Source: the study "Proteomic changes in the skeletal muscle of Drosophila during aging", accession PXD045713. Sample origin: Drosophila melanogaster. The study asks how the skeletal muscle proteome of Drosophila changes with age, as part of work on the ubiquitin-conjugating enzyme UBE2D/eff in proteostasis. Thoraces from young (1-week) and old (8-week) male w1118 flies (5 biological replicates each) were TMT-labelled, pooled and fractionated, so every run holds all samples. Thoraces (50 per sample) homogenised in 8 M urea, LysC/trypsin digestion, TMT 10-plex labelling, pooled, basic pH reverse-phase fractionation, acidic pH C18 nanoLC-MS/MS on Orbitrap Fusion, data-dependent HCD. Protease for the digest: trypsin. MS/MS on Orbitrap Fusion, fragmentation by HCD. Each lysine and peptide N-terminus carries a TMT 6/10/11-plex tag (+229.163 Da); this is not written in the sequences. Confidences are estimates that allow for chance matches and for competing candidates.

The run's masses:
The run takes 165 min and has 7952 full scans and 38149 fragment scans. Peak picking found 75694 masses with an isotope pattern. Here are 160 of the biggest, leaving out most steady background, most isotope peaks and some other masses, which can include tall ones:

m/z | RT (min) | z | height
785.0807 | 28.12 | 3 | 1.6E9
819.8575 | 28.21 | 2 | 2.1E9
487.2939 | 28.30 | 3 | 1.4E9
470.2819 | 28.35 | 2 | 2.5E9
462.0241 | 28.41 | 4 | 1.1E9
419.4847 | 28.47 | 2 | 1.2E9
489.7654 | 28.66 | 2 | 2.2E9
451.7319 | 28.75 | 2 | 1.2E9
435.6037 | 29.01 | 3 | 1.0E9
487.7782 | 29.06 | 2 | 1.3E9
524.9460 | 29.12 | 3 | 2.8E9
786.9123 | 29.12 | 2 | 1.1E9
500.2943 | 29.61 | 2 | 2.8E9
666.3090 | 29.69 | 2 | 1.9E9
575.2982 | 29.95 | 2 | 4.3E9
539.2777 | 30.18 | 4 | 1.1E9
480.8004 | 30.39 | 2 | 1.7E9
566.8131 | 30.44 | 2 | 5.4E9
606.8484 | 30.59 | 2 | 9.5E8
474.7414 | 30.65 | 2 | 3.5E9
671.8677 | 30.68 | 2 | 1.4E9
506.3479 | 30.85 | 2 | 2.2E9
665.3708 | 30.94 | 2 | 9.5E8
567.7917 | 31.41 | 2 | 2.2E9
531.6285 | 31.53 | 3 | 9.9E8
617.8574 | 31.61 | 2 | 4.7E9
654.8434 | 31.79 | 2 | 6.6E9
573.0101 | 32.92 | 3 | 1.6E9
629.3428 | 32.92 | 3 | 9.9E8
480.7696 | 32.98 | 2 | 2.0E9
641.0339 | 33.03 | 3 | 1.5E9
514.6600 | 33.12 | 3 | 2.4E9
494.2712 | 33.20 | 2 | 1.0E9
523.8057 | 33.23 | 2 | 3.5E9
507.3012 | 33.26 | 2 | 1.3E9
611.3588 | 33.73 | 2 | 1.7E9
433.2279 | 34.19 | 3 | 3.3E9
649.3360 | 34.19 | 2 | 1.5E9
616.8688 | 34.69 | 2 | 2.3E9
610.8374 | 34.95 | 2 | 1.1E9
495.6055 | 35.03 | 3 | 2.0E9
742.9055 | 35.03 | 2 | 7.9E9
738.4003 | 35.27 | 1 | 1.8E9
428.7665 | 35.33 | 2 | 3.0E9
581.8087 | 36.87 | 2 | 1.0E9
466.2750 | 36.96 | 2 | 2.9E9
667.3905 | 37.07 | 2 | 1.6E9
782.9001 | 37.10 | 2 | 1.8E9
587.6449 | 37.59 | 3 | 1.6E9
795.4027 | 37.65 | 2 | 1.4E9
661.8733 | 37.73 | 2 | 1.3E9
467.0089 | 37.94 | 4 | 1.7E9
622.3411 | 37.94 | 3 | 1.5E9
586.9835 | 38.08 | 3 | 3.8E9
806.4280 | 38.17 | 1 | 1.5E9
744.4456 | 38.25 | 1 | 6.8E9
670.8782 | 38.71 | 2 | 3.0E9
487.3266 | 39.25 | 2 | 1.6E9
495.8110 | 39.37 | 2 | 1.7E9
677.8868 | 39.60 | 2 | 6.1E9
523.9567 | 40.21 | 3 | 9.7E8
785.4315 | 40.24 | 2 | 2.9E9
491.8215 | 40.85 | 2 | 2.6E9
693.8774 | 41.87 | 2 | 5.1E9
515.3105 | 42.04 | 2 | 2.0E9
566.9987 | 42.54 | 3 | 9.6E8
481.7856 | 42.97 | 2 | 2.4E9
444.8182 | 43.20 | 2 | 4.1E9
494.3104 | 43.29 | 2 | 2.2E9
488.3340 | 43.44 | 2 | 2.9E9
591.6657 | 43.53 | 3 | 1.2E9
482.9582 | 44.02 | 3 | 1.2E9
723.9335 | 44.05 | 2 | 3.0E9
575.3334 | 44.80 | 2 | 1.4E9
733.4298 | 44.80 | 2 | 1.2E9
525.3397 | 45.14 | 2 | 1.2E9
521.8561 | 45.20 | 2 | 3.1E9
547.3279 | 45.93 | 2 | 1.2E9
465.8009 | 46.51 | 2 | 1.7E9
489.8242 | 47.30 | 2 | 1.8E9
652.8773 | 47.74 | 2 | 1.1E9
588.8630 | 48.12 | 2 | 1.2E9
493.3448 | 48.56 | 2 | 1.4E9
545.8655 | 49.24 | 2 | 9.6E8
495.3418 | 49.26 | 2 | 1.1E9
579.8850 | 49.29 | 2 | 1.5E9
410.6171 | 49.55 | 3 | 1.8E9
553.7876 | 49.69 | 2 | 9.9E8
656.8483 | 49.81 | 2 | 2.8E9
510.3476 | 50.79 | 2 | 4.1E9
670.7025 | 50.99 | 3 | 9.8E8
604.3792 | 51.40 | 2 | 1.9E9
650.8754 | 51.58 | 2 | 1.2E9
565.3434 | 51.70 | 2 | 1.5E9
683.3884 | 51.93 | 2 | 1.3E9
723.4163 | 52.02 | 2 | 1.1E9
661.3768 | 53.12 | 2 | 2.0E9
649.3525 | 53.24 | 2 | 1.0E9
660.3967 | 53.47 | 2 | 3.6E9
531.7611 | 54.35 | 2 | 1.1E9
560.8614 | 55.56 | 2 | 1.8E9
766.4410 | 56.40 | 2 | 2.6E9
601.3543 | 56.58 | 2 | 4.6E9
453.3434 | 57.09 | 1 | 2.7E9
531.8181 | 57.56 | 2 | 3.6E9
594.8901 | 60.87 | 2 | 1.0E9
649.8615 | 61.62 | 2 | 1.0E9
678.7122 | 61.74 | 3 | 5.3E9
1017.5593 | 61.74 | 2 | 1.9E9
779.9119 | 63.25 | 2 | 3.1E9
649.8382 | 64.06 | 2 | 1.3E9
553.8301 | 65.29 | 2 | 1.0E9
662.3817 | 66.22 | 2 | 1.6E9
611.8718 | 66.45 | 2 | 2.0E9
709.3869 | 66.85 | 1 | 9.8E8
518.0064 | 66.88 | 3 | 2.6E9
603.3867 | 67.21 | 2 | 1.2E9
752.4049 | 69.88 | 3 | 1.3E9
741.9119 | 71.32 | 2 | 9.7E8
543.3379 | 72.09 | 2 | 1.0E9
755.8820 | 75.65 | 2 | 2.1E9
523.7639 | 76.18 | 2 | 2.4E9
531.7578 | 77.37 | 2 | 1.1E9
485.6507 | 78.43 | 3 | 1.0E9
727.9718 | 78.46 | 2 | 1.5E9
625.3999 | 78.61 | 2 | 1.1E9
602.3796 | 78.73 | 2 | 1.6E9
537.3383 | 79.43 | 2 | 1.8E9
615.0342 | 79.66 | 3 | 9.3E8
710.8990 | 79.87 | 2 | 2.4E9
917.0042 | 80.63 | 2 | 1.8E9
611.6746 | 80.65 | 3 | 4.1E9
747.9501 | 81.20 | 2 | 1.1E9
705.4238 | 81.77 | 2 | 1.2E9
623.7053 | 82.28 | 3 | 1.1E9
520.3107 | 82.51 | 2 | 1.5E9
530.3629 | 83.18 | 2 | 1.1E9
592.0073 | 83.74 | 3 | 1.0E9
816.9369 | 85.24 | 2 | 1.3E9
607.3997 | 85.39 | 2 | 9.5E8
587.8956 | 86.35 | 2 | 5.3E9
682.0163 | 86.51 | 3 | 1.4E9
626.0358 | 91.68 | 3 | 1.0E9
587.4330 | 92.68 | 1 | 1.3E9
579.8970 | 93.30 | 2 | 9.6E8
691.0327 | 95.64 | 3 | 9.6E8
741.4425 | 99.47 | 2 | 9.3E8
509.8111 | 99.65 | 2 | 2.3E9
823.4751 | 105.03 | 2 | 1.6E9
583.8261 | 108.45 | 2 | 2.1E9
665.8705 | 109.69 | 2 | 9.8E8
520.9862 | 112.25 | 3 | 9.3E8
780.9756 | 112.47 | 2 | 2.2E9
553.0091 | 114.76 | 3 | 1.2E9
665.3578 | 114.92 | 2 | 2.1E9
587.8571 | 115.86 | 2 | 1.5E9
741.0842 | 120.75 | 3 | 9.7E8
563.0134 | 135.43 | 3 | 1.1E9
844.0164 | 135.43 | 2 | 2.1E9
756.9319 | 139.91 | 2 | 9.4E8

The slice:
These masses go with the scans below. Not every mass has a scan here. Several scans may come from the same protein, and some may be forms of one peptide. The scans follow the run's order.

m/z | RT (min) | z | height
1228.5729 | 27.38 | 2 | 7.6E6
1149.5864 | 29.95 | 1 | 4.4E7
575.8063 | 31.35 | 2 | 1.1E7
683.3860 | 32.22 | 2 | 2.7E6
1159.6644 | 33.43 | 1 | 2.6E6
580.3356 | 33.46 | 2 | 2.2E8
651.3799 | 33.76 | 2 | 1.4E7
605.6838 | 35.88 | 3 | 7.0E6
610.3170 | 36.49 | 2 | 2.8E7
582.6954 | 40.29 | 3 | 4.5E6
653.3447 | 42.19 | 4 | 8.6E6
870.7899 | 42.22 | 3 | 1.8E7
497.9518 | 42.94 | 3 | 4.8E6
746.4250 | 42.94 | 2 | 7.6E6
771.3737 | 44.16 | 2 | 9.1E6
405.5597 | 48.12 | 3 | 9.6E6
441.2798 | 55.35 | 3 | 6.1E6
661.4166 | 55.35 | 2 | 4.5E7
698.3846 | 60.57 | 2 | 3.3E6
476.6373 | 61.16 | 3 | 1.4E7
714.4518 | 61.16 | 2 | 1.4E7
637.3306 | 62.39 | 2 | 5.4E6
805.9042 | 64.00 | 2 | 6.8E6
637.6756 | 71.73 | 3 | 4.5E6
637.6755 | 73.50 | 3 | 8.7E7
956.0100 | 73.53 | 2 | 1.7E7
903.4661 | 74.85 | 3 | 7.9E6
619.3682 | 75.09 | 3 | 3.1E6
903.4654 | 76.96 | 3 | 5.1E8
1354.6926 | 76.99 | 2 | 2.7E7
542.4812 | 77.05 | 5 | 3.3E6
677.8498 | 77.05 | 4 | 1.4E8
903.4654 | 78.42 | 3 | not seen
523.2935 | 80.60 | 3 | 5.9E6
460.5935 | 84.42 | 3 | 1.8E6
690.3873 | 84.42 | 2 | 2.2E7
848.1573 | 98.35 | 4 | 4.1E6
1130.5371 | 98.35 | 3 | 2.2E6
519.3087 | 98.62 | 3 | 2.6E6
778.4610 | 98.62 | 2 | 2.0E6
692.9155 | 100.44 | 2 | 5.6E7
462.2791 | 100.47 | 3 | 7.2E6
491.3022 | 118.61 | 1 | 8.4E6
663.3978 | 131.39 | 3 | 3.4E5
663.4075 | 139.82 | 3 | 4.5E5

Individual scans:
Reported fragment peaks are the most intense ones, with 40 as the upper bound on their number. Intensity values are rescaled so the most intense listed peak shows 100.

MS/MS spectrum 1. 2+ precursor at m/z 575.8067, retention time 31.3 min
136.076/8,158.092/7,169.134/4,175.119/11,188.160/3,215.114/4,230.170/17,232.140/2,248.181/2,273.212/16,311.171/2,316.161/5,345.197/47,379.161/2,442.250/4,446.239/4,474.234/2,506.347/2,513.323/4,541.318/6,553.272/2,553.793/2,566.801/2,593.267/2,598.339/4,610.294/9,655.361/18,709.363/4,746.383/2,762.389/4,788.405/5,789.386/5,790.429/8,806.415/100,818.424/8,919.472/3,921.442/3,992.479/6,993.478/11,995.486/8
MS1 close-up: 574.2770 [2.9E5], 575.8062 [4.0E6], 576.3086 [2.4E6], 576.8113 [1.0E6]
Annotation: 136.076 imm Y; 158.092 y1-NH3; 175.119 y1; 215.114 y2-NH3; 230.170 cleaved tag; 232.140 y2; 311.171 int(PVGG); 316.161 y3-NH3; 345.197 b1; 379.161 int(GGYT); 442.250 b2; 474.234 int(PVGGY); 513.323 a3; 541.318 b3; 553.272 y5; 566.801 precursor-H2O²⁺; 593.267 y6-NH3; 598.339 b4; 610.294 y6; 655.361 b5; 709.363 y7; 788.405 y8-H2O; 789.386 y8-NH3; 790.429 a6; 806.415 y8; 818.424 b6; 919.472 b7
First choice: DPVGGYTGR (99%)

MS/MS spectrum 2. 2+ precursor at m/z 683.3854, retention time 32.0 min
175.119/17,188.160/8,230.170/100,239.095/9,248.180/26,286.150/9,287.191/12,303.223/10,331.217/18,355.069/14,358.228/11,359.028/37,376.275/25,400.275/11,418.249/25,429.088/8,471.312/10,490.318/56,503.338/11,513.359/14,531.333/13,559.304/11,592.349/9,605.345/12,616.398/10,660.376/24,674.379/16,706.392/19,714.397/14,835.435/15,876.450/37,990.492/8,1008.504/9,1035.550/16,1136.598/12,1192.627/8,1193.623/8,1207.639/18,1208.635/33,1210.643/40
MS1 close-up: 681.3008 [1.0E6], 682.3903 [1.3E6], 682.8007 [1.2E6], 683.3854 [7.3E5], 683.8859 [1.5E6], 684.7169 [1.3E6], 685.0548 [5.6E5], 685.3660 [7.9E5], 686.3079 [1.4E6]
Annotation: 230.170 cleaved tag; 303.223 a1; 331.217 b1; 376.275 y1; 418.249 b2; 490.318 y2; 503.338 a3; 531.333 b3; 605.345 y3; 660.376 b4; 674.379 precursor-H2O²⁺; 706.392 y4; 835.435 y5; 876.450 b6; 990.492 b7; 1035.550 y7
First choice: TSIETDNK (99%)

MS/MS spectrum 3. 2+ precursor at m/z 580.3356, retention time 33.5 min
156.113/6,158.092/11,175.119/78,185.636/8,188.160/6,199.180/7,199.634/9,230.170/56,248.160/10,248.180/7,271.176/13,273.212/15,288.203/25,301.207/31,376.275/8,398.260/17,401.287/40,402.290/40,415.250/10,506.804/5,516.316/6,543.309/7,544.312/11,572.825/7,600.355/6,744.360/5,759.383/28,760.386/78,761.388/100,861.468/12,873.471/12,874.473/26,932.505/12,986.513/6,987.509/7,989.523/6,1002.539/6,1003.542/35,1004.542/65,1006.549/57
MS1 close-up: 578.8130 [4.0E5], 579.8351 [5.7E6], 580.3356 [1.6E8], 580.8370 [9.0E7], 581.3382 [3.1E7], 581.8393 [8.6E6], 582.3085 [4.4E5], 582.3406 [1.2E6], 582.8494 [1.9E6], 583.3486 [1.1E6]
Annotation: 158.092 y1-NH3; 175.119 y1; 230.170 cleaved tag; 271.176 y2-NH3; 273.212 a1; 288.203 y2; 301.207 b1; 401.287 y3; 415.250 b2; 516.316 y4; 543.309 b3; 759.383 b5
First choice: ANQTDIIR (99%)

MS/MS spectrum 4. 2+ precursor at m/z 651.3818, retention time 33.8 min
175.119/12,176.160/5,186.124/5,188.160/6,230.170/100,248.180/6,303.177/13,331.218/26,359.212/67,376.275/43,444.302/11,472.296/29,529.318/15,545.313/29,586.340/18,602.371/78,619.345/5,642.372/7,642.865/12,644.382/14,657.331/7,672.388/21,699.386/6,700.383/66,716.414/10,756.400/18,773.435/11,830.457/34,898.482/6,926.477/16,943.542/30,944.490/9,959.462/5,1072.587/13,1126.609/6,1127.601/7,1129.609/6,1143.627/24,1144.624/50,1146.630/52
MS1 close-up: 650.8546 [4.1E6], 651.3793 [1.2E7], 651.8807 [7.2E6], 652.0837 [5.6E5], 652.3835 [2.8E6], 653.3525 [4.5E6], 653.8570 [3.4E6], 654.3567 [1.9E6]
Annotation: 230.170 cleaved tag; 331.218 a1; 359.212 b1; 376.275 y1; 444.302 a2; 472.296 b2; 529.318 b3; 586.340 b4; 602.371 y3; 642.372 precursor-H2O²⁺; 642.865 precursor-NH3²⁺; 672.388 a5; 699.386 y4-NH3; 700.383 b5; 716.414 y4; 773.435 y5; 830.457 y6; 898.482 a7; 926.477 b7; 943.542 y7
First choice: ELGGNPEK (90%)
Likely co-fragmented peptide: LSDVPQEQR (2+, m/z 650.86): 175.119 y1; 303.177 y2; 545.313 b3; 644.382 b4; 657.331 y5; 756.400 y6

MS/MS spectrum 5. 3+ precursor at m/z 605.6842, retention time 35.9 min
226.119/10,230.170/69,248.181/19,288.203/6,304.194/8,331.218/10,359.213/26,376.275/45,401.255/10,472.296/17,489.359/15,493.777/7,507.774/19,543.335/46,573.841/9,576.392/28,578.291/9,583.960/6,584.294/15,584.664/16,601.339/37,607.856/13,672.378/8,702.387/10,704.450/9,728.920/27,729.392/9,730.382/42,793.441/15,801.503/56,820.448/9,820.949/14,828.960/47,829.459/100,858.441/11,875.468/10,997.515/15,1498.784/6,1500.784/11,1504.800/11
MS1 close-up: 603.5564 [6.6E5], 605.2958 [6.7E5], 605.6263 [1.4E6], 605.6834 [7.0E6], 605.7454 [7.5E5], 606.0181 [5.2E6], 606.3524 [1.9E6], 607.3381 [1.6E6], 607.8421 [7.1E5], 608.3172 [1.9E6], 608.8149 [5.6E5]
Annotation: 226.119 int(PQ); 230.170 cleaved tag; 331.218 a1; 359.213 b1; 376.275 y1; 401.255 y5²⁺; 472.296 b2; 489.359 y2; 507.774 b6²⁺; 543.335 y7²⁺; 576.392 y3; 601.339 b3; 607.856 y8²⁺; 672.378 y9²⁺; 702.387 a4; 704.450 y4; 728.920 y10²⁺; 730.382 b4; 801.503 y5; 858.441 b5; 997.515 b6-NH3
First choice: ELEEQRPQSLK (99%)

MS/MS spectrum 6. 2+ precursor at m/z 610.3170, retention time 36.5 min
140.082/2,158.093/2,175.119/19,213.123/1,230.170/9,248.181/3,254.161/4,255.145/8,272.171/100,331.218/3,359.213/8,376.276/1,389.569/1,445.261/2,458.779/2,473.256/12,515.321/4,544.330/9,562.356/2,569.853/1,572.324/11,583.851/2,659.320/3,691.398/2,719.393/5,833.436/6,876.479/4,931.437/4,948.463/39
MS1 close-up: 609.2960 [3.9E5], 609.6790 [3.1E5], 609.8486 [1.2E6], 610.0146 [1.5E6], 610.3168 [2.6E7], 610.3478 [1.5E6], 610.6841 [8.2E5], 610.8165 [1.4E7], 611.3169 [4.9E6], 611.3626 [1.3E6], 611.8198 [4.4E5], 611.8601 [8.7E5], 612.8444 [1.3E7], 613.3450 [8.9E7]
Annotation: 158.093 y1-NH3; 175.119 y1; 230.170 cleaved tag; 254.161 y2-H2O; 255.145 y2-NH3; 272.171 y2; 331.218 a1; 359.213 b1; 445.261 a2; 473.256 b2; 544.330 a3; 572.324 b3; 691.398 a4; 719.393 b4; 833.436 b5; 931.437 b6-NH3; 948.463 b6
First choice: ENVFNDPR (95%)

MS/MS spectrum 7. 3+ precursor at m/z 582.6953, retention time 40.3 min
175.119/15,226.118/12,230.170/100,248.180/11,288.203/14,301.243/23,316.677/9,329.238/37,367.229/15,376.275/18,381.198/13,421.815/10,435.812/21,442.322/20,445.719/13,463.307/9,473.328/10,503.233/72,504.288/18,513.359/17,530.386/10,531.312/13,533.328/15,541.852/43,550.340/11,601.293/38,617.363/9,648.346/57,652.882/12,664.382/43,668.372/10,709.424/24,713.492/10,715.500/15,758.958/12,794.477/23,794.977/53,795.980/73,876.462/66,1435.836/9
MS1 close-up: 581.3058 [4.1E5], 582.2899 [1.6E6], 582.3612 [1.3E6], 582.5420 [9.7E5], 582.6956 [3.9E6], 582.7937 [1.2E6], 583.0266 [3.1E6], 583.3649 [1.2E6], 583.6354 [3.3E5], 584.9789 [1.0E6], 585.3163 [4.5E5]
Annotation: 230.170 cleaved tag; 301.243 a1; 329.238 b1; 376.275 y1; 435.812 b4²⁺; 442.322 b2; 463.307 y2; 513.359 b3; 541.852 b6²⁺; 550.340 y3; 617.363 y7²⁺; 652.882 y8²⁺; 664.382 y4; 709.424 y9²⁺; 876.462 y6
First choice: VLAKPDNSSK (99%)

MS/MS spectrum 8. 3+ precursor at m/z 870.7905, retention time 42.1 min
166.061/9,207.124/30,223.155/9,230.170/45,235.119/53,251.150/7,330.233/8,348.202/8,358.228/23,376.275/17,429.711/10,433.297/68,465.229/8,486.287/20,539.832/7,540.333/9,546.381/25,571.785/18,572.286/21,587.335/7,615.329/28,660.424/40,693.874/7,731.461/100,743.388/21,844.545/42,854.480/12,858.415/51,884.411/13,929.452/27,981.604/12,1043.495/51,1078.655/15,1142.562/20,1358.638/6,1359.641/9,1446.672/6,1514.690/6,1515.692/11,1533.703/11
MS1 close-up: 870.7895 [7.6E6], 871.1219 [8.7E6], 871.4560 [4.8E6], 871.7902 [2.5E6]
Annotation: 207.124 int(PH-CO); 223.155 int(HI-CO); 230.170 cleaved tag; 235.119 int(PH); 251.150 int(HI); 330.233 a1; 348.202 int(PHI); 358.228 b1; 376.275 y1; 433.297 y2; 486.287 b2; 539.832 y8²⁺; 540.333 y8²⁺ isotope; 546.381 y3; 587.335 a3; 615.329 b3; 660.424 y4; 731.461 y5; 743.388 b4; 844.545 y6; 858.415 b5; 929.452 b6; 981.604 y7; 1043.495 b7; 1078.655 y8; 1142.562 b8; 1358.638 b10; 1359.641 b10 isotope; 1514.690 b12-H2O; 1515.692 b12-H2O isotope
First choice: QQEQDANVSESSPHIANIGK (99%)

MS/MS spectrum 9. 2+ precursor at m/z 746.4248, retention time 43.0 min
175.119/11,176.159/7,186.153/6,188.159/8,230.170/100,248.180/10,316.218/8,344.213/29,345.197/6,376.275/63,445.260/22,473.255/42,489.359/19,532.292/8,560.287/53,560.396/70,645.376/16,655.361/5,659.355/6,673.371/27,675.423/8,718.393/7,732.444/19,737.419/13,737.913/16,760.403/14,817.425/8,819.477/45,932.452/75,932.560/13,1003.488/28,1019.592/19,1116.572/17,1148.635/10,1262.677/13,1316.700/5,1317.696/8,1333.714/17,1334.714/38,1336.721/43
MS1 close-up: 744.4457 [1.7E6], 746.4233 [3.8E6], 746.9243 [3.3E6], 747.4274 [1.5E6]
Annotation: 230.170 cleaved tag; 316.218 a1; 344.213 b1; 376.275 y1; 445.260 a2; 473.255 b2; 489.359 y2; 532.292 a3; 560.287 b3; 560.396 y3; 645.376 a4; 655.361 b4-H2O; 673.371 b4; 675.423 y4; 732.444 y5; 737.419 precursor-H2O²⁺; 737.913 precursor-NH3²⁺; 760.403 b5; 817.425 b6; 819.477 y6; 932.452 b7; 932.560 y7; 1003.488 b8; 1019.592 y8; 1116.572 b9; 1148.635 y9
First choice: NESISGDALK (99%)

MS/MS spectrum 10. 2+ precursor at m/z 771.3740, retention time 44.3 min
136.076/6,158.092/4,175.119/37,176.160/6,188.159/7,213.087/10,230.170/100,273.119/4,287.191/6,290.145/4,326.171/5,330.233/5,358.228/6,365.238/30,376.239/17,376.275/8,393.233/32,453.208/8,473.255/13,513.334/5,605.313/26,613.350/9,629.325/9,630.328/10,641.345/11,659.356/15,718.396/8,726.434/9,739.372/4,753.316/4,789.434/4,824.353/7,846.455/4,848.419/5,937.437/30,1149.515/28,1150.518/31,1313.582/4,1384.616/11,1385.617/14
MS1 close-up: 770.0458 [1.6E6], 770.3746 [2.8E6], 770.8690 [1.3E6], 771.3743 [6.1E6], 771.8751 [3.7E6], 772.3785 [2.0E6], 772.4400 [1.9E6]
Annotation: 136.076 imm Y; 158.092 y1-NH3; 175.119 y1; 213.087 int(PD); 230.170 cleaved tag; 273.119 y2-NH3; 290.145 y2; 326.171 int(PDI); 365.238 a1; 393.233 b1; 453.208 y3; 605.313 b3; 718.396 b4; 753.316 y6; 789.434 b5; 824.353 y7; 846.455 b6; 937.437 y8; 1149.515 y10; 1150.518 y10 isotope
First choice: YPDIAGNEYDR (99%)

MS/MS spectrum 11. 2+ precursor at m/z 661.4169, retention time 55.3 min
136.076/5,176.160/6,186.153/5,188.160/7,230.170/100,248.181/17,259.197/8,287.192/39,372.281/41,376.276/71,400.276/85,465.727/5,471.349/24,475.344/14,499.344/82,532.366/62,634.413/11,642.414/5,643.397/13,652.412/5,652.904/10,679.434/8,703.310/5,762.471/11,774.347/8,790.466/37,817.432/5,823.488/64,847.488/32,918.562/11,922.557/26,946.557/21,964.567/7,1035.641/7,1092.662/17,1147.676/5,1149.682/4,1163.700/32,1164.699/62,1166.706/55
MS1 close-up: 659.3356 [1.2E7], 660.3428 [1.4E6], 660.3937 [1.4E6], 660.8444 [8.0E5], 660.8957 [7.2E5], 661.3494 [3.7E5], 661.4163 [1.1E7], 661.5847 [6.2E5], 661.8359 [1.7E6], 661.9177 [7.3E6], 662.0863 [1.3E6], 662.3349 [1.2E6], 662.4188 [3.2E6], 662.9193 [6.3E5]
Annotation: 136.076 imm Y; 230.170 cleaved tag; 259.197 a1; 287.192 b1; 372.281 a2; 376.276 y1; 400.276 b2; 471.349 a3; 475.344 y2; 499.344 b3; 532.366 y3; 642.414 y4-H2O; 643.397 y4-NH3; 652.412 precursor-H2O²⁺; 652.904 precursor-NH3²⁺; 762.471 a5; 790.466 b5; 823.488 y5; 847.488 b6; 918.562 a7; 922.557 y6; 946.557 b7; 1035.641 y7
First choice: GLVYQGVK (99%)

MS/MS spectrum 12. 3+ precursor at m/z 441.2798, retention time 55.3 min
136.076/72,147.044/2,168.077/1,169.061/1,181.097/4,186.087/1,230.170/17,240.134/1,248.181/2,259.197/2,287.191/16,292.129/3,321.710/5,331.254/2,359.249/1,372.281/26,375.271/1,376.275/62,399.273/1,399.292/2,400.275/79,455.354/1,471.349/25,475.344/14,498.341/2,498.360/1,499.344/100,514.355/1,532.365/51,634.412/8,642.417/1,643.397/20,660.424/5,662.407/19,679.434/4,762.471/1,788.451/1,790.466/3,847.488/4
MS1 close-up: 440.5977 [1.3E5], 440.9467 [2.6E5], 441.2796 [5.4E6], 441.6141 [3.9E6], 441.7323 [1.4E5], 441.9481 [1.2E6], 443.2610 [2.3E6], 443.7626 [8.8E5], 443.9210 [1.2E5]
The same neutral mass as scan 11, at another charge and at about the same time. The peaks in common include that scan's b1, b2, b3, b5, b6, y1, y2 and y3.
Annotation: 136.076 imm Y; 186.087 int(QG); 230.170 cleaved tag; 259.197 a1; 287.191 b1; 292.129 int(YQ); 359.249 y1-NH3; 372.281 a2; 376.275 y1; 400.275 b2; 471.349 a3; 475.344 y2; 499.344 b3; 514.355 y3-H2O; 532.365 y3; 634.412 a4; 642.417 y4-H2O; 643.397 y4-NH3; 660.424 y4; 662.407 b4; 762.471 a5; 790.466 b5; 847.488 b6
First choice: GLVYQGVK (99%)

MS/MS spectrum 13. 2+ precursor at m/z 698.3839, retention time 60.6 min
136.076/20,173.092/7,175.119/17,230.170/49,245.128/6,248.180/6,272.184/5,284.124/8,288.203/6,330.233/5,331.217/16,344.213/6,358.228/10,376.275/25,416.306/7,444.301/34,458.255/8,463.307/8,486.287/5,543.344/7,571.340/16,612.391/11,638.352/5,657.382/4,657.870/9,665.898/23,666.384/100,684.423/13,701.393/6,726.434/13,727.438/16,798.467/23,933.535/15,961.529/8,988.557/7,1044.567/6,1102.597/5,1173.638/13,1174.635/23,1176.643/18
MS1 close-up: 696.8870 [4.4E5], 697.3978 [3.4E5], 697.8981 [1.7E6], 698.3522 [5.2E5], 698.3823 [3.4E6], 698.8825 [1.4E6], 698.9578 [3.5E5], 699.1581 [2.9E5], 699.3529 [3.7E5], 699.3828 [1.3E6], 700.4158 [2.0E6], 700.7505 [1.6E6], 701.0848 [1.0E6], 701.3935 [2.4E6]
Annotation: 136.076 imm Y; 175.119 y1; 230.170 cleaved tag; 288.203 y2; 344.213 b1; 458.255 b3; 543.344 a4; 571.340 b4; 666.384 precursor-CH4SO²⁺; 684.423 b5; 798.467 b6; 933.535 a7; 961.529 b7; 988.557 y9-CH4SO; 1044.567 b8-CH4SO
First choice: NGGILNYM(+15.99)IR (99%)

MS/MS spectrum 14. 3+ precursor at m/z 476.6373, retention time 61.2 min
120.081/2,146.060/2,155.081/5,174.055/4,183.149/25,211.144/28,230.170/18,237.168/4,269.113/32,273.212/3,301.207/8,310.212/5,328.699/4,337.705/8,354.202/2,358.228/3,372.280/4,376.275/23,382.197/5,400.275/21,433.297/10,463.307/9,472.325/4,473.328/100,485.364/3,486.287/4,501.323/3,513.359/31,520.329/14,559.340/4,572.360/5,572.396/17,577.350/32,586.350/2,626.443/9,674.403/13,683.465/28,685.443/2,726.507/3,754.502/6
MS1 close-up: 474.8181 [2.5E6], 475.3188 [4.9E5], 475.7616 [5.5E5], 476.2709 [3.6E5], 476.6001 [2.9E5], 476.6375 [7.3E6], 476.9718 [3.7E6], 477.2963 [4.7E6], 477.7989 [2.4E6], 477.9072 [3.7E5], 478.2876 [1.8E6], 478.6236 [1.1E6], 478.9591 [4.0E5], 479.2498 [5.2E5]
Annotation: 155.081 int(PG); 230.170 cleaved tag; 273.212 a1; 301.207 b1; 328.699 y5-H2O²⁺; 337.705 y5²⁺; 372.280 a2; 376.275 y1; 400.275 b2; 433.297 y2; 485.364 a3; 513.359 b3; 520.329 y3; 559.340 y4-H2O; 577.350 y4; 626.443 b4; 674.403 y5; 683.465 b5; 726.507 a6; 754.502 b6
First choice: AVIIGAPGSGK (99%)

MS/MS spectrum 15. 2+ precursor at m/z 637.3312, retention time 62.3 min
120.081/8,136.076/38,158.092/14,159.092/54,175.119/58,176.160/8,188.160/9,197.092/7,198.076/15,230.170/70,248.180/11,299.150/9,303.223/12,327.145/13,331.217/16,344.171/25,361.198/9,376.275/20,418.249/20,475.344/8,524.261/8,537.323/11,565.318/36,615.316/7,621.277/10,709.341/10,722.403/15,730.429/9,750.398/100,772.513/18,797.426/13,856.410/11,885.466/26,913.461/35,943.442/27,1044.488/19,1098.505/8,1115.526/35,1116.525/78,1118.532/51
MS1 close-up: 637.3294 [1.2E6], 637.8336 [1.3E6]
Annotation: 120.081 imm F; 136.076 imm Y; 158.092 y1-NH3; 159.092 imm W; 175.119 y1; 230.170 cleaved tag; 303.223 a1; 331.217 b1; 344.171 y2-NH3; 361.198 y2; 418.249 b2; 524.261 y3; 537.323 a3; 565.318 b3; 621.277 y4-NH3; 709.341 y5; 722.403 a5; 750.398 b5; 856.410 y6; 885.466 a6; 913.461 b6; 943.442 y7
First choice: TSFANYWR (99%)

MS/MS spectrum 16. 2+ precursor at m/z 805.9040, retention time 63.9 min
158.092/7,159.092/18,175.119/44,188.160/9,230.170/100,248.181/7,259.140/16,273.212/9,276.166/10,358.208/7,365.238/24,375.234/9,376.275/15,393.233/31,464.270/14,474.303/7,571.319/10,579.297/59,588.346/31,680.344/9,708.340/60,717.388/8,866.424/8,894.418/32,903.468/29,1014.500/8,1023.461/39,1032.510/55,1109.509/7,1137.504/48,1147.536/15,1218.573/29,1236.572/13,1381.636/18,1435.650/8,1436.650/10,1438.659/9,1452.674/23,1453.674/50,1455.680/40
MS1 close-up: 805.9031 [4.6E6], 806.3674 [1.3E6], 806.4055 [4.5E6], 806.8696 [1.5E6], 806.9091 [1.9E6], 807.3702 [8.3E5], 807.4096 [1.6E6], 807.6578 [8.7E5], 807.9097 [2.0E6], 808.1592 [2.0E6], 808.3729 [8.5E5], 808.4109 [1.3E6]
Annotation: 158.092 y1-NH3; 159.092 imm W; 175.119 y1; 230.170 cleaved tag; 259.140 y2-NH3; 276.166 y2; 358.208 y3-NH3; 365.238 a1; 375.234 y3; 393.233 b1; 464.270 b2; 474.303 y4; 571.319 y5-NH3; 579.297 b3; 588.346 y5; 680.344 a4; 708.340 b4; 717.388 y6; 866.424 a5; 894.418 b5; 903.468 y7; 1014.500 y8-H2O; 1023.461 b6; 1032.510 y8; 1109.509 a7; 1137.504 b7; 1147.536 y9; 1218.573 y10; 1236.572 b8
First choice: YADEWENVVTR (99%)

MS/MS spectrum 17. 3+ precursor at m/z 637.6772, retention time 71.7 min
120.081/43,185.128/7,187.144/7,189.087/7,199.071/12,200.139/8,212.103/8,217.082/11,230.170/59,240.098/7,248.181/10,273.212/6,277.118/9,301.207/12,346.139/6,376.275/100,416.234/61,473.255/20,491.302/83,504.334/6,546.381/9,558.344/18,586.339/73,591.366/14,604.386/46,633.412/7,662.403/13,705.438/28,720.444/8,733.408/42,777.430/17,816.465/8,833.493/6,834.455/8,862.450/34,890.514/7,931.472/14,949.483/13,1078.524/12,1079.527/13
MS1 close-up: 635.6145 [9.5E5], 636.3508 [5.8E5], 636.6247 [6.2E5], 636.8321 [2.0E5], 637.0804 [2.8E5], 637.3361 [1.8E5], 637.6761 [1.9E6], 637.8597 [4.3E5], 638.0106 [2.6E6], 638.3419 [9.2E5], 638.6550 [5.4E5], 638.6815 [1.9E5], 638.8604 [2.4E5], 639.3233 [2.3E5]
Annotation: 120.081 imm F; 189.087 int(ES-CO); 199.071 int(ES-H2O); 217.082 int(ES); 230.170 cleaved tag; 273.212 a1; 277.118 int(FE); 301.207 b1; 376.275 y1; 416.234 b2; 473.255 b3; 491.302 y2; 558.344 a4; 586.339 b4; 604.386 y3; 705.438 y4; 733.408 b5; 816.465 y5-NH3; 833.493 y5; 834.455 a6; 862.450 b6; 931.472 b7-H2O; 949.483 b7; 1078.524 b8; 1079.527 b8 isotope
First choice: ADGLFESEQTLDK (99%)

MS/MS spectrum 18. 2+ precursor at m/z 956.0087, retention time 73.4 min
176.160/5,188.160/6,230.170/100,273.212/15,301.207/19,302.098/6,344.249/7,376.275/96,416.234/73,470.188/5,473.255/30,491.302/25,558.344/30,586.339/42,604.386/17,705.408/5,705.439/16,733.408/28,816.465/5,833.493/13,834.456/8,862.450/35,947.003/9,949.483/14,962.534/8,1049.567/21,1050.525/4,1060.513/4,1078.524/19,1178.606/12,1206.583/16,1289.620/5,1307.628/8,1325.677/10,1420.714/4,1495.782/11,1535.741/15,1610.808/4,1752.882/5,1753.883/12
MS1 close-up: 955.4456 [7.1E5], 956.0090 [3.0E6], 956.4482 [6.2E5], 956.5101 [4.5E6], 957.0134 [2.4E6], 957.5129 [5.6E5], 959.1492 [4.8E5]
The same neutral mass as scan 17, in a different charge state, but 2 min later. Recurring here: that scan's b6, b7, b8, y1, y2, y3, y4 and y5.
Annotation: 230.170 cleaved tag; 273.212 a1; 301.207 b1; 376.275 y1; 416.234 b2; 473.255 b3; 491.302 y2; 558.344 a4; 586.339 b4; 604.386 y3; 705.408 a5; 705.439 y4; 733.408 b5; 816.465 y5-NH3; 833.493 y5; 834.456 a6; 862.450 b6; 947.003 precursor-H2O²⁺; 949.483 b7; 962.534 y6; 1049.567 y7; 1050.525 a8; 1060.513 b8-H2O; 1078.524 b8; 1178.606 y8; 1206.583 b9; 1289.620 b10-H2O; 1307.628 b10; 1325.677 y9; 1420.714 b11; 1495.782 y11; 1535.741 b12; 1610.808 y12
First choice: ADGLFESEQTLDK (99%)

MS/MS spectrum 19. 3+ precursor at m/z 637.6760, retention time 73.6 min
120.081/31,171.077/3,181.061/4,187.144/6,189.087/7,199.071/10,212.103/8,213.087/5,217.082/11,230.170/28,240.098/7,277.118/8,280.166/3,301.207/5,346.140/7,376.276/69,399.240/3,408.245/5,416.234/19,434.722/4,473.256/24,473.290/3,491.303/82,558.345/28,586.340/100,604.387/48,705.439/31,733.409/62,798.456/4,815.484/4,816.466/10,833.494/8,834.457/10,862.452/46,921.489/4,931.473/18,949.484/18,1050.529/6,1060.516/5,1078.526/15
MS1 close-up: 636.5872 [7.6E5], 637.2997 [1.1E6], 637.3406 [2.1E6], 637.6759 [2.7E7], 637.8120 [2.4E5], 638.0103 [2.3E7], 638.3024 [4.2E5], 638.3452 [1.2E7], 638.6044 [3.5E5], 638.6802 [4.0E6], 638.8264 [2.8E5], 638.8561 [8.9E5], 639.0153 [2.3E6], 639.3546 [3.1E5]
Same neutral mass as scan 18, in a different charge state and at about the same time. Shared peaks include scan 18's b6, b7, b8, y1, y2, y3, y4 and y5.
Annotation: 120.081 imm F; 189.087 int(ES-CO); 199.071 int(ES-H2O); 217.082 int(ES); 230.170 cleaved tag; 277.118 int(FE); 301.207 b1; 376.276 y1; 408.245 y5-H2O²⁺; 416.234 b2; 473.256 b3; 473.290 y2-H2O; 491.303 y2; 558.345 a4; 586.340 b4; 604.387 y3; 705.439 y4; 733.409 b5; 815.484 y5-H2O; 816.466 y5-NH3; 833.494 y5; 834.457 a6; 862.452 b6; 921.489 a7; 931.473 b7-H2O; 949.484 b7; 1050.529 a8; 1060.516 b8-H2O; 1078.526 b8
First choice: ADGLFESEQTLDK (99%)

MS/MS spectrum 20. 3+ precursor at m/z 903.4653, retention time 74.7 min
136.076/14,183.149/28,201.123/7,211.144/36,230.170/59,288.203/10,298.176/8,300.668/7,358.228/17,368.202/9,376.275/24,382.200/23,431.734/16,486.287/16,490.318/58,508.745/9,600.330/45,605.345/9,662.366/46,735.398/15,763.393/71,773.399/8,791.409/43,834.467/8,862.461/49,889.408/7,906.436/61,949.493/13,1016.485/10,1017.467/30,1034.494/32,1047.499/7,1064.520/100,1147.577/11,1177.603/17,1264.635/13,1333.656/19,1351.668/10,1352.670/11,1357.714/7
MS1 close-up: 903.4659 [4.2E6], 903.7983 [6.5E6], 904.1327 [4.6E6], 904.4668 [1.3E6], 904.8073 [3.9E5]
Annotation: 136.076 imm Y; 183.149 int(PL-CO); 201.123 int(IS); 211.144 int(PL); 230.170 cleaved tag; 298.176 int(SPL); 358.228 b1; 376.275 y1; 486.287 b2; 490.318 y2; 508.745 y7-H2O²⁺; 600.330 b3; 605.345 y3; 662.366 y4; 735.398 a4; 763.393 b4; 773.399 y5-H2O; 791.409 y5; 834.467 a5; 862.461 b5; 889.408 y6-NH3; 906.436 y6; 949.493 b6; 1016.485 y7-H2O; 1017.467 y7-NH3; 1034.494 y7; 1047.499 b7-NH3; 1064.520 b7; 1147.577 y8; 1177.603 b8; 1264.635 b9; 1333.656 b10-H2O; 1351.668 b10; 1352.670 b10 isotope; 1357.714 y10
First choice: QQNYVSDISSPLIQDEGDNK (99%)

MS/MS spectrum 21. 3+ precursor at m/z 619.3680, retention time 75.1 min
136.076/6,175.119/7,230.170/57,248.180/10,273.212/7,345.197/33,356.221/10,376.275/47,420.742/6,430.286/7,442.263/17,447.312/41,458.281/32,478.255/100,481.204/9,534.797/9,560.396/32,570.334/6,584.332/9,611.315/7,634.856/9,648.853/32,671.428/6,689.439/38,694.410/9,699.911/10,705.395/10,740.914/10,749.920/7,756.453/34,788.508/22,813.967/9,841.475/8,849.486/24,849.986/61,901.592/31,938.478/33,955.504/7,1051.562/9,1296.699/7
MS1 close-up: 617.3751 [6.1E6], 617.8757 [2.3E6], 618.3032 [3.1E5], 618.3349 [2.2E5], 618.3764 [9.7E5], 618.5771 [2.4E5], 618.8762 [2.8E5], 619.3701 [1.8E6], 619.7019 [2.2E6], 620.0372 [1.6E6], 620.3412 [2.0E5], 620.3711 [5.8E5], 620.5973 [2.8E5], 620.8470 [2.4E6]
Annotation: 230.170 cleaved tag; 345.197 b1; 356.221 b4²⁺; 376.275 y1; 420.742 b5²⁺; 430.286 a2; 447.312 y2; 458.281 b2; 478.255 b6²⁺; 534.797 b7²⁺; 560.396 y3; 584.332 b8²⁺; 611.315 int(PREDI); 648.853 b9²⁺; 671.428 y4-H2O; 689.439 y4; 694.410 b4-NH3; 699.911 y10²⁺; 705.395 b10²⁺; 740.914 b11²⁺; 756.453 y11²⁺; 788.508 y5; 901.592 y6; 938.478 b6-NH3; 955.504 b6; 1051.562 b7-NH3; 1296.699 b9
First choice: DIPREDIVELAK (99%)

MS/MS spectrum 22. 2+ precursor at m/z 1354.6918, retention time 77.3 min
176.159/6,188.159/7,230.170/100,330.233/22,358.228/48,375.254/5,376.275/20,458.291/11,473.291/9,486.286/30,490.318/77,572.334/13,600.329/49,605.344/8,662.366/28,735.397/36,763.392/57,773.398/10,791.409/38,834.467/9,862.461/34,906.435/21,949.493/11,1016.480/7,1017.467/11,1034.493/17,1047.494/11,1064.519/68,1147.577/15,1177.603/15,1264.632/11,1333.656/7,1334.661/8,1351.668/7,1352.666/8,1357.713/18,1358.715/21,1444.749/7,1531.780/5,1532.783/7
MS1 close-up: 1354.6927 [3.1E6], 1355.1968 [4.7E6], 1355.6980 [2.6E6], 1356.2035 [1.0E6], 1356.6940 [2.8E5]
The same neutral mass as scan 20, at another charge, but 3 min later. Shared peaks include that scan's y2, y3, y4, y5, y6, y7, y8 and y10.
Annotation: 230.170 cleaved tag; 330.233 a1; 358.228 b1; 376.275 y1; 458.291 a2; 473.291 y2-NH3; 486.286 b2; 490.318 y2; 572.334 a3; 600.329 b3; 605.344 y3; 662.366 y4; 735.397 a4; 763.392 b4; 773.398 y5-H2O; 791.409 y5; 834.467 a5; 862.461 b5; 906.435 y6; 949.493 b6; 1016.480 y7-H2O; 1017.467 y7-NH3; 1034.493 y7; 1047.494 b7-NH3; 1064.519 b7; 1147.577 y8; 1177.603 b8; 1264.632 b9; 1333.656 b10-H2O; 1334.661 b10-H2O isotope; 1351.668 b10; 1352.666 b10 isotope; 1357.713 y10; 1358.715 y10 isotope; 1444.749 y11; 1531.780 y12; 1532.783 y12 isotope
First choice: QQNYVSDISSPLIQDEGDNK (99%)

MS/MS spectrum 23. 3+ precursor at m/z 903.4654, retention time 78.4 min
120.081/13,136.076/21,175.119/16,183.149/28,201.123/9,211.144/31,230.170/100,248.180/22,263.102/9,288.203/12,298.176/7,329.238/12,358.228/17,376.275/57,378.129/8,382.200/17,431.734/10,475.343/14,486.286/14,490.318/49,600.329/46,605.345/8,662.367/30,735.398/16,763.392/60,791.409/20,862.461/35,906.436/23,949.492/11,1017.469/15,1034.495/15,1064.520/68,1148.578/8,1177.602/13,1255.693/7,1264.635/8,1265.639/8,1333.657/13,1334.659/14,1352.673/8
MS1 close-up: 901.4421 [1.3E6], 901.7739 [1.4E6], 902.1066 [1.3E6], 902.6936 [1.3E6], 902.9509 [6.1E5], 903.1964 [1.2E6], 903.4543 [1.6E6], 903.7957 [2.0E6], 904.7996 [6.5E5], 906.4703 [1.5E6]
The same precursor as scan 20, but 4 min later. Recurring here: that scan's b9, y1, y2, y3, y4, y5, y6 and y7.
Annotation: 136.076 imm Y; 183.149 int(PL-CO); 201.123 int(IS); 211.144 int(PL); 230.170 cleaved tag; 298.176 int(SPL); 358.228 b1; 376.275 y1; 486.286 b2; 490.318 y2; 600.329 b3; 605.345 y3; 662.367 y4; 735.398 a4; 763.392 b4; 791.409 y5; 862.461 b5; 906.436 y6; 949.492 b6; 1017.469 y7-NH3; 1034.495 y7; 1064.520 b7; 1177.602 b8; 1264.635 b9; 1265.639 b9 isotope; 1333.657 b10-H2O; 1334.659 b10-H2O isotope
First choice: QQNYVSDISSPLIQDEGDNK (99%)

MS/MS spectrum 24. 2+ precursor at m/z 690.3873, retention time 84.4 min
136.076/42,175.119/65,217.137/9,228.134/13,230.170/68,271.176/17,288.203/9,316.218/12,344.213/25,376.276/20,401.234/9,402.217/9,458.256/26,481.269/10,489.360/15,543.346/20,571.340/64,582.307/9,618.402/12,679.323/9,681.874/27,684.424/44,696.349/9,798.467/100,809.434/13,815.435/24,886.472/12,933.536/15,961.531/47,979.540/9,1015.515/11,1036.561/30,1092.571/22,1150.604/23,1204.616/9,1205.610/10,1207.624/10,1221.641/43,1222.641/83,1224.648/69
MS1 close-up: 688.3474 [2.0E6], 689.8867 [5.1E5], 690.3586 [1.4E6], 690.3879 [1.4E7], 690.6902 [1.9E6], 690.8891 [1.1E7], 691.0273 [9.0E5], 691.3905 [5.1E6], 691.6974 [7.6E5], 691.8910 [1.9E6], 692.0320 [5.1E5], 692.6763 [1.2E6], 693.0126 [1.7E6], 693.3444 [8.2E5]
Compared with scan 13, the neutral mass is about 15.99 Da lighter. Shared peaks include scan 13's b1, b3, b4, b5, b6, b7, y1 and y2.
Annotation: 136.076 imm Y; 175.119 y1; 228.134 int(LN); 230.170 cleaved tag; 271.176 y2-NH3; 288.203 y2; 316.218 a1; 344.213 b1; 401.234 b2; 402.217 y3-NH3; 458.256 b3; 543.346 a4; 571.340 b4; 582.307 y4; 679.323 y5-NH3; 681.874 precursor-NH3²⁺; 684.424 b5; 696.349 y5; 798.467 b6; 809.434 y6; 933.536 a7; 961.531 b7; 979.540 y8; 1036.561 y9; 1092.571 b8
First choice: NGGILNYMIR (99%)

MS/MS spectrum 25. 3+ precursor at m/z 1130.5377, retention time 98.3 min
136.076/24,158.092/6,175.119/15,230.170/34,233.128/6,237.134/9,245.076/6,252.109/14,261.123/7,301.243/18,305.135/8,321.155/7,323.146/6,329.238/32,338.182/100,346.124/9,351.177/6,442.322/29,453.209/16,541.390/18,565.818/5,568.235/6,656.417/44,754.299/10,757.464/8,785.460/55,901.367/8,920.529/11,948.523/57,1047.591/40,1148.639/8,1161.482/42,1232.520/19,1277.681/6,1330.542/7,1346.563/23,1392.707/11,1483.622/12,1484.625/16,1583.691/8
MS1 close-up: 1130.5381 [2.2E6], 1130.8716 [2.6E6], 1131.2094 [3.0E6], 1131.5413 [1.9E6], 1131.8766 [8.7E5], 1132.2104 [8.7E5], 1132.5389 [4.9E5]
Annotation: 136.076 imm Y; 158.092 y1-NH3; 175.119 y1; 230.170 cleaved tag; 233.128 int(PY-CO); 237.134 int(VH); 245.076 int(DE); 252.109 int(HN); 261.123 int(PY); 301.243 a1; 321.155 y2-NH3; 323.146 int(HNA); 329.238 b1; 338.182 y2; 346.124 int(TED); 351.177 int(VHN); 442.322 b2; 453.209 y3; 541.390 b3; 568.235 y4; 656.417 b4; 754.299 y6; 757.464 a5; 785.460 b5; 901.367 y7; 920.529 a6; 948.523 b6; 1047.591 b7; 1148.639 b8; 1161.482 y9; 1232.520 y10; 1277.681 b9; 1346.563 y11; 1392.707 b10; 1483.622 y12; 1484.625 y12 isotope
First choice: VLVDEYVTEDSGTGIVHNAPYFGEDDYR (99%)

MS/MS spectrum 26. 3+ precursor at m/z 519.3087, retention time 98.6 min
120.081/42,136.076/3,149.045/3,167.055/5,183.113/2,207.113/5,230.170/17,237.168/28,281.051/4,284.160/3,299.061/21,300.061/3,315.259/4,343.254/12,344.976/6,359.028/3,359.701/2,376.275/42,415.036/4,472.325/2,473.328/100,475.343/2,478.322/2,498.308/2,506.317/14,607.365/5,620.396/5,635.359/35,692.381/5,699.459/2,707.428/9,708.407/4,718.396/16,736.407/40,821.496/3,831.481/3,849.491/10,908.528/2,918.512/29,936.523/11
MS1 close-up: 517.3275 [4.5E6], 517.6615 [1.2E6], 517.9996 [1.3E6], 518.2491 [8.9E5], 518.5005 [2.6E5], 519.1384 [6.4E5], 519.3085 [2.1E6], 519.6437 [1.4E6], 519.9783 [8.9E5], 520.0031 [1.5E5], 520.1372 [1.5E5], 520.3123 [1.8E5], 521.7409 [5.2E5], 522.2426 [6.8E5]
Annotation: 120.081 imm F; 136.076 imm Y; 230.170 cleaved tag; 237.168 y2²⁺; 315.259 a1; 343.254 b1; 376.275 y1; 473.328 y2; 478.322 a2; 506.317 b2; 607.365 a3; 620.396 y3; 635.359 b3; 707.428 y4; 708.407 a4; 718.396 b4-H2O; 736.407 b4; 821.496 a5; 831.481 b5-H2O; 849.491 b5; 908.528 a6; 918.512 b6-H2O; 936.523 b6
First choice: LYETLSFPK (99%)

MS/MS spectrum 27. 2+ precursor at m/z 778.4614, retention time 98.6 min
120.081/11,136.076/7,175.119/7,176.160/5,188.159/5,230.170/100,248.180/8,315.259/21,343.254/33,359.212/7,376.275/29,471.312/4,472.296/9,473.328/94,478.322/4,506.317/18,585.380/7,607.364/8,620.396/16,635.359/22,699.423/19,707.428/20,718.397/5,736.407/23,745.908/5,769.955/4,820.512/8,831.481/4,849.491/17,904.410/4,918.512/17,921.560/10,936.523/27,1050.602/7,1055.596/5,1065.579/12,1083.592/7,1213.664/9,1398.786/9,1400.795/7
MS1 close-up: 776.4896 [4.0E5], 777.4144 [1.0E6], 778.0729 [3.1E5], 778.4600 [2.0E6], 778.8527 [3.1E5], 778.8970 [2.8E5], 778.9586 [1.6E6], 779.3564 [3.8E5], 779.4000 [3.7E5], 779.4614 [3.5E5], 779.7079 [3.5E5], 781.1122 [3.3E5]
The same neutral mass as scan 26, at another charge and at about the same time. Shared peaks include scan 26's b3, b4, b5, b6, y1, y2, y3 and y4.
Annotation: 120.081 imm F; 136.076 imm Y; 230.170 cleaved tag; 315.259 a1; 343.254 b1; 376.275 y1; 473.328 y2; 478.322 a2; 506.317 b2; 607.364 a3; 620.396 y3; 635.359 b3; 707.428 y4; 718.397 b4-H2O; 736.407 b4; 820.512 y5; 831.481 b5-H2O; 849.491 b5; 918.512 b6-H2O; 921.560 y6; 936.523 b6; 1050.602 y7; 1055.596 a7; 1065.579 b7-H2O; 1083.592 b7; 1213.664 y8
First choice: LYETLSFPK (99%)

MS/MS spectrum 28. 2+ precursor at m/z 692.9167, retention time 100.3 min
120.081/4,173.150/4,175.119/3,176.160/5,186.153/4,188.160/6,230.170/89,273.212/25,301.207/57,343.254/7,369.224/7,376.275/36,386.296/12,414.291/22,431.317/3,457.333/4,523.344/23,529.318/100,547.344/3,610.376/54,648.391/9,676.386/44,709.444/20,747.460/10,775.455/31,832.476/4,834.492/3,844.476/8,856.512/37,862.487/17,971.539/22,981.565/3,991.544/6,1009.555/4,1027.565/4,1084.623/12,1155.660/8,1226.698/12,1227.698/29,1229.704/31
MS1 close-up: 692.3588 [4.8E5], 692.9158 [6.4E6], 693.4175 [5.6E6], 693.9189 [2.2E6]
Annotation: 120.081 imm F; 230.170 cleaved tag; 273.212 a1; 301.207 b1; 376.275 y1; 386.296 a2; 414.291 b2; 523.344 y2; 529.318 b3; 610.376 y3; 648.391 a4; 676.386 b4; 709.444 y4; 747.460 a5; 775.455 b5; 834.492 a6; 844.476 b6-H2O; 856.512 y5; 862.487 b6; 971.539 y6; 981.565 a7; 991.544 b7-H2O; 1009.555 b7; 1084.623 y7
First choice: AIDFVSFK (99%)

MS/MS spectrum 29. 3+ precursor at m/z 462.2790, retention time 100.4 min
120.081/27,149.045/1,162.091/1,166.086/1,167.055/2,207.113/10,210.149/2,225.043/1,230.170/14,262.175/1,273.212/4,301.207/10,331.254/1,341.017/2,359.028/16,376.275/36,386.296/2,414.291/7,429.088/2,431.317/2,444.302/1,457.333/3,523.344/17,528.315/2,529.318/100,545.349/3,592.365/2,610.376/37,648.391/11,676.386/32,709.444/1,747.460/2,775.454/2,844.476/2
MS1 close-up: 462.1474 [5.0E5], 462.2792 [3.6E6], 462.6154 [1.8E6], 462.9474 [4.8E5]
Same neutral mass as scan 28, at another charge and at about the same time. The peaks in common include that scan's b2, b3, b4, b5, y1, y2, y3 and y4.
Annotation: 120.081 imm F; 230.170 cleaved tag; 262.175 y2²⁺; 273.212 a1; 301.207 b1; 376.275 y1; 386.296 a2; 414.291 b2; 523.344 y2; 529.318 b3; 592.365 y3-H2O; 610.376 y3; 648.391 a4; 676.386 b4; 709.444 y4; 747.460 a5; 775.454 b5; 844.476 b6-H2O
First choice: AIDFVSFK (99%)

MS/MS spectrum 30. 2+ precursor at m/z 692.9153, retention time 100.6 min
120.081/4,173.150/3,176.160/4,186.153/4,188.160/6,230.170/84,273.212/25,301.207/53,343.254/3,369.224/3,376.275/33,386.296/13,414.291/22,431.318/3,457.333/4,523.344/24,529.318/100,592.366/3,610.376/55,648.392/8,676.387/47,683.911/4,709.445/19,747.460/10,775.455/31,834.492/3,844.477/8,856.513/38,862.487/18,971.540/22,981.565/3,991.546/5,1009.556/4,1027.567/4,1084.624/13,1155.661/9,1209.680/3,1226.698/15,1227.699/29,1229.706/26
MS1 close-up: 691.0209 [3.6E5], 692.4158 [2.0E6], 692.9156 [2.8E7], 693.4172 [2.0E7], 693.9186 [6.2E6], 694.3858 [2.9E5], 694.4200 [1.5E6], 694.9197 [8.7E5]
Same neutral mass as scan 29, in a different charge state and at about the same time. Recurring here: that scan's b2, b3, b4, b5, y1, y2, y3 and y4.
Annotation: 120.081 imm F; 230.170 cleaved tag; 273.212 a1; 301.207 b1; 376.275 y1; 386.296 a2; 414.291 b2; 523.344 y2; 529.318 b3; 592.366 y3-H2O; 610.376 y3; 648.392 a4; 676.387 b4; 683.911 precursor-H2O²⁺; 709.445 y4; 747.460 a5; 775.455 b5; 834.492 a6; 844.477 b6-H2O; 856.513 y5; 862.487 b6; 971.540 y6; 981.565 a7; 991.546 b7-H2O; 1009.556 b7; 1084.624 y7
First choice: AIDFVSFK (99%)

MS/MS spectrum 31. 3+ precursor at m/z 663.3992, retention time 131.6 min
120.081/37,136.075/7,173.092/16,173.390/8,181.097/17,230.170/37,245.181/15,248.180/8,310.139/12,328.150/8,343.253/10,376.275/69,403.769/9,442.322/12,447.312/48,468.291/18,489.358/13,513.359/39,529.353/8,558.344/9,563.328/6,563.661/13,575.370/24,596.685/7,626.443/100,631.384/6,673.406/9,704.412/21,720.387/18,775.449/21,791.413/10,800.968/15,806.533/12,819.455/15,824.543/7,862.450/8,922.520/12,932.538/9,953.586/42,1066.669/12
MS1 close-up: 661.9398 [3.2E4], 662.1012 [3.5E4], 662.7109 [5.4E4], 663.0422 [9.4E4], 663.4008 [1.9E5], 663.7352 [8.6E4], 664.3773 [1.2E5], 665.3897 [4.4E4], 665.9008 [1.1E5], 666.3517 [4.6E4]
Annotation: 120.081 imm F; 230.170 cleaved tag; 310.139 int(PTE-H2O); 328.150 int(PTE); 343.253 b1; 376.275 y1; 442.322 b2; 447.312 y2; 513.359 b3; 558.344 y3-NH3; 575.370 y3; 626.443 b4; 704.412 y4; 775.449 y5; 806.533 b6-H2O; 824.543 b6; 922.520 y6; 953.586 b7; 1066.669 b8
First choice: IVALPTELFAEQAK (99%)

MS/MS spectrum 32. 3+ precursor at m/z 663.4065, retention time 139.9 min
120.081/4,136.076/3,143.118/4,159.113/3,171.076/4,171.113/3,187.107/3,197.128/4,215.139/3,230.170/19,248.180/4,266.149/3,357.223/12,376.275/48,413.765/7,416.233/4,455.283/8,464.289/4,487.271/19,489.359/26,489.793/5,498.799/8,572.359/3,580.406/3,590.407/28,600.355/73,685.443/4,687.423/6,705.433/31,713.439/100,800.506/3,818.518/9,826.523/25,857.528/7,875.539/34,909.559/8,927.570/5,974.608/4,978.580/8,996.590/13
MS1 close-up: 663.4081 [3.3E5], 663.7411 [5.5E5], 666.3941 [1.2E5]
Annotation: 143.118 int(GL-CO); 159.113 int(SV-CO); 171.113 int(GL); 187.107 int(SV); 197.128 int(LT-H2O); 215.139 int(LT); 230.170 cleaved tag; 376.275 y1; 416.233 b2; 487.271 b3; 489.359 y2; 572.359 a4; 590.407 y3; 600.355 b4; 685.443 a5; 687.423 y4-H2O; 705.433 y4; 713.439 b5; 800.506 y5-H2O; 818.518 y5; 826.523 b6; 857.528 y6-H2O; 875.539 y6; 909.559 b7-H2O; 927.570 b7; 974.608 y7; 996.590 b8-H2O
First choice: DAALLLTSVGLDTLK (99%)

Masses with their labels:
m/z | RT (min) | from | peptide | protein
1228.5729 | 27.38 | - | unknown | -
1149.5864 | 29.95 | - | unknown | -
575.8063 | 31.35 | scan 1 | DPVGGYTGR | nompA
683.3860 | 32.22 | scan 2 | TSIETDNK | Ank2
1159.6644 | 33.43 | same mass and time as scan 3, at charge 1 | ANQTDIIR | Ank2
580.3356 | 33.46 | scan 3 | ANQTDIIR | Ank2
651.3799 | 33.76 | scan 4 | ELGGNPEK | Irp-1A
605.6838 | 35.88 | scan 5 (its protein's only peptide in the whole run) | ELEEQRPQSLK | RecQ5-RB (rests on one peptide)
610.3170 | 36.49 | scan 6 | ENVFNDPR | RH02475p (Q9W2L6)
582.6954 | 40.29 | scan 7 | VLAKPDNSSK | Ank2
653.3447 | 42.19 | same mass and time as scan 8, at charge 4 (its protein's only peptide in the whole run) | QQEQDANVSESSPHIANIGK | cpb (rests on one peptide)
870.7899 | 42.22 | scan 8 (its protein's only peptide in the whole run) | QQEQDANVSESSPHIANIGK | cpb (rests on one peptide)
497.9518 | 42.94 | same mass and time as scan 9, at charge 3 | NESISGDALK | Ank2
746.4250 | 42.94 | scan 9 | NESISGDALK | Ank2
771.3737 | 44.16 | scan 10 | YPDIAGNEYDR | nompA
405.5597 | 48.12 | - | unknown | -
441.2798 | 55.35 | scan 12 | GLVYQGVK | IleRS
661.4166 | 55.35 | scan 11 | GLVYQGVK | IleRS
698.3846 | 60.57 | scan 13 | NGGILNYM(+15.99)IR | Irp-1A
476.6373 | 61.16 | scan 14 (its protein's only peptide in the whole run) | AVIIGAPGSGK | Ak3 (rests on one peptide)
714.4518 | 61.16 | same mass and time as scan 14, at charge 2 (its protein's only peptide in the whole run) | AVIIGAPGSGK | Ak3 (rests on one peptide)
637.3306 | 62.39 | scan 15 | TSFANYWR | RH02475p (Q9W2L6)
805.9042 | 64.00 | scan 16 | YADEWENVVTR | IleRS
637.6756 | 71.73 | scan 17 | ADGLFESEQTLDK | RH02475p (Q9W2L6)
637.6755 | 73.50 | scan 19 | ADGLFESEQTLDK | RH02475p (Q9W2L6)
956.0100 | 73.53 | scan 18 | ADGLFESEQTLDK | RH02475p (Q9W2L6)
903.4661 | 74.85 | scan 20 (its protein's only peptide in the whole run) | QQNYVSDISSPLIQDEGDNK | HspB8 (rests on one peptide)
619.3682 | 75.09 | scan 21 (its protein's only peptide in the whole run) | DIPREDIVELAK | RH14937p (Q9VA92) (rests on one peptide)
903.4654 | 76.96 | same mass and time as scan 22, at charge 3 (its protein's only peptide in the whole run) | QQNYVSDISSPLIQDEGDNK | HspB8 (rests on one peptide)
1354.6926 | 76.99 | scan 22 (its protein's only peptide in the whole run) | QQNYVSDISSPLIQDEGDNK | HspB8 (rests on one peptide)
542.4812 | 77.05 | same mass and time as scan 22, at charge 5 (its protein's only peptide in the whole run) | QQNYVSDISSPLIQDEGDNK | HspB8 (rests on one peptide)
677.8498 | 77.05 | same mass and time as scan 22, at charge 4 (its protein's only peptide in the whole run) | QQNYVSDISSPLIQDEGDNK | HspB8 (rests on one peptide)
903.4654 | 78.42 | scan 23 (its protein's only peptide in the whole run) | QQNYVSDISSPLIQDEGDNK | HspB8 (rests on one peptide)
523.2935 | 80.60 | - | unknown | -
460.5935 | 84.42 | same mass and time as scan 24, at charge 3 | NGGILNYMIR | Irp-1A
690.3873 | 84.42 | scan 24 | NGGILNYMIR | Irp-1A
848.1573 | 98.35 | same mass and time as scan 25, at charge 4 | VLVDEYVTEDSGTGIVHNAPYFGEDDYR | IleRS
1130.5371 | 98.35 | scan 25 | VLVDEYVTEDSGTGIVHNAPYFGEDDYR | IleRS
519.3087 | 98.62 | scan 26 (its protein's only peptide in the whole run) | LYETLSFPK | Bulli (rests on one peptide)
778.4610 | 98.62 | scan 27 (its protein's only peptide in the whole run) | LYETLSFPK | Bulli (rests on one peptide)
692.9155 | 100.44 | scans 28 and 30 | AIDFVSFK | Ank2
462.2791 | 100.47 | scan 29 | AIDFVSFK | Ank2
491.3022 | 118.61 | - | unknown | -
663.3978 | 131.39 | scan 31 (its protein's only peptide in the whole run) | IVALPTELFAEQAK | Toll-6 (rests on one peptide)
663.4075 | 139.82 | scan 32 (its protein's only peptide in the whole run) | DAALLLTSVGLDTLK | Bleomycin hydrolase (Q8T8T5) (rests on one peptide)

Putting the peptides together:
- Scans 1 and 10: 2 peptides of No-mechanoreceptor potential A long isoform (nompA, Q9BMD5). These scans cover residues 505-515 and 698-706 of its 1557 residues.
- Scans 2, 3, 7, 9, 28, 29 and 30: 5 peptides of Ankyrin 2, isoform U (Ank2, M9MRX4). These scans cover residues 446-453, 3235-3242, 10686-10695, 11273-11280 and 12806-12815 of its 13559 residues.
- Scans 4, 13 and 24: 2 peptides of Cytoplasmic aconitate hydratase (Irp-1A, Q9NFX3). These scans cover residues 112-119 and 889-898 of its 902 residues.
- Scans 6, 15, 17, 18 and 19: 3 peptides of RH02475p (Dmel\CG9394, Q9W2L6). These scans cover residues 332-339, 489-501 and 551-558 of its 679 residues.
- Scans 11, 12, 16 and 25: 3 peptides of Isoleucine--tRNA ligase, cytoplasmic (IleRS, Q8MSW0). These scans cover residues 135-145, 178-185 and 316-343 of its 1229 residues.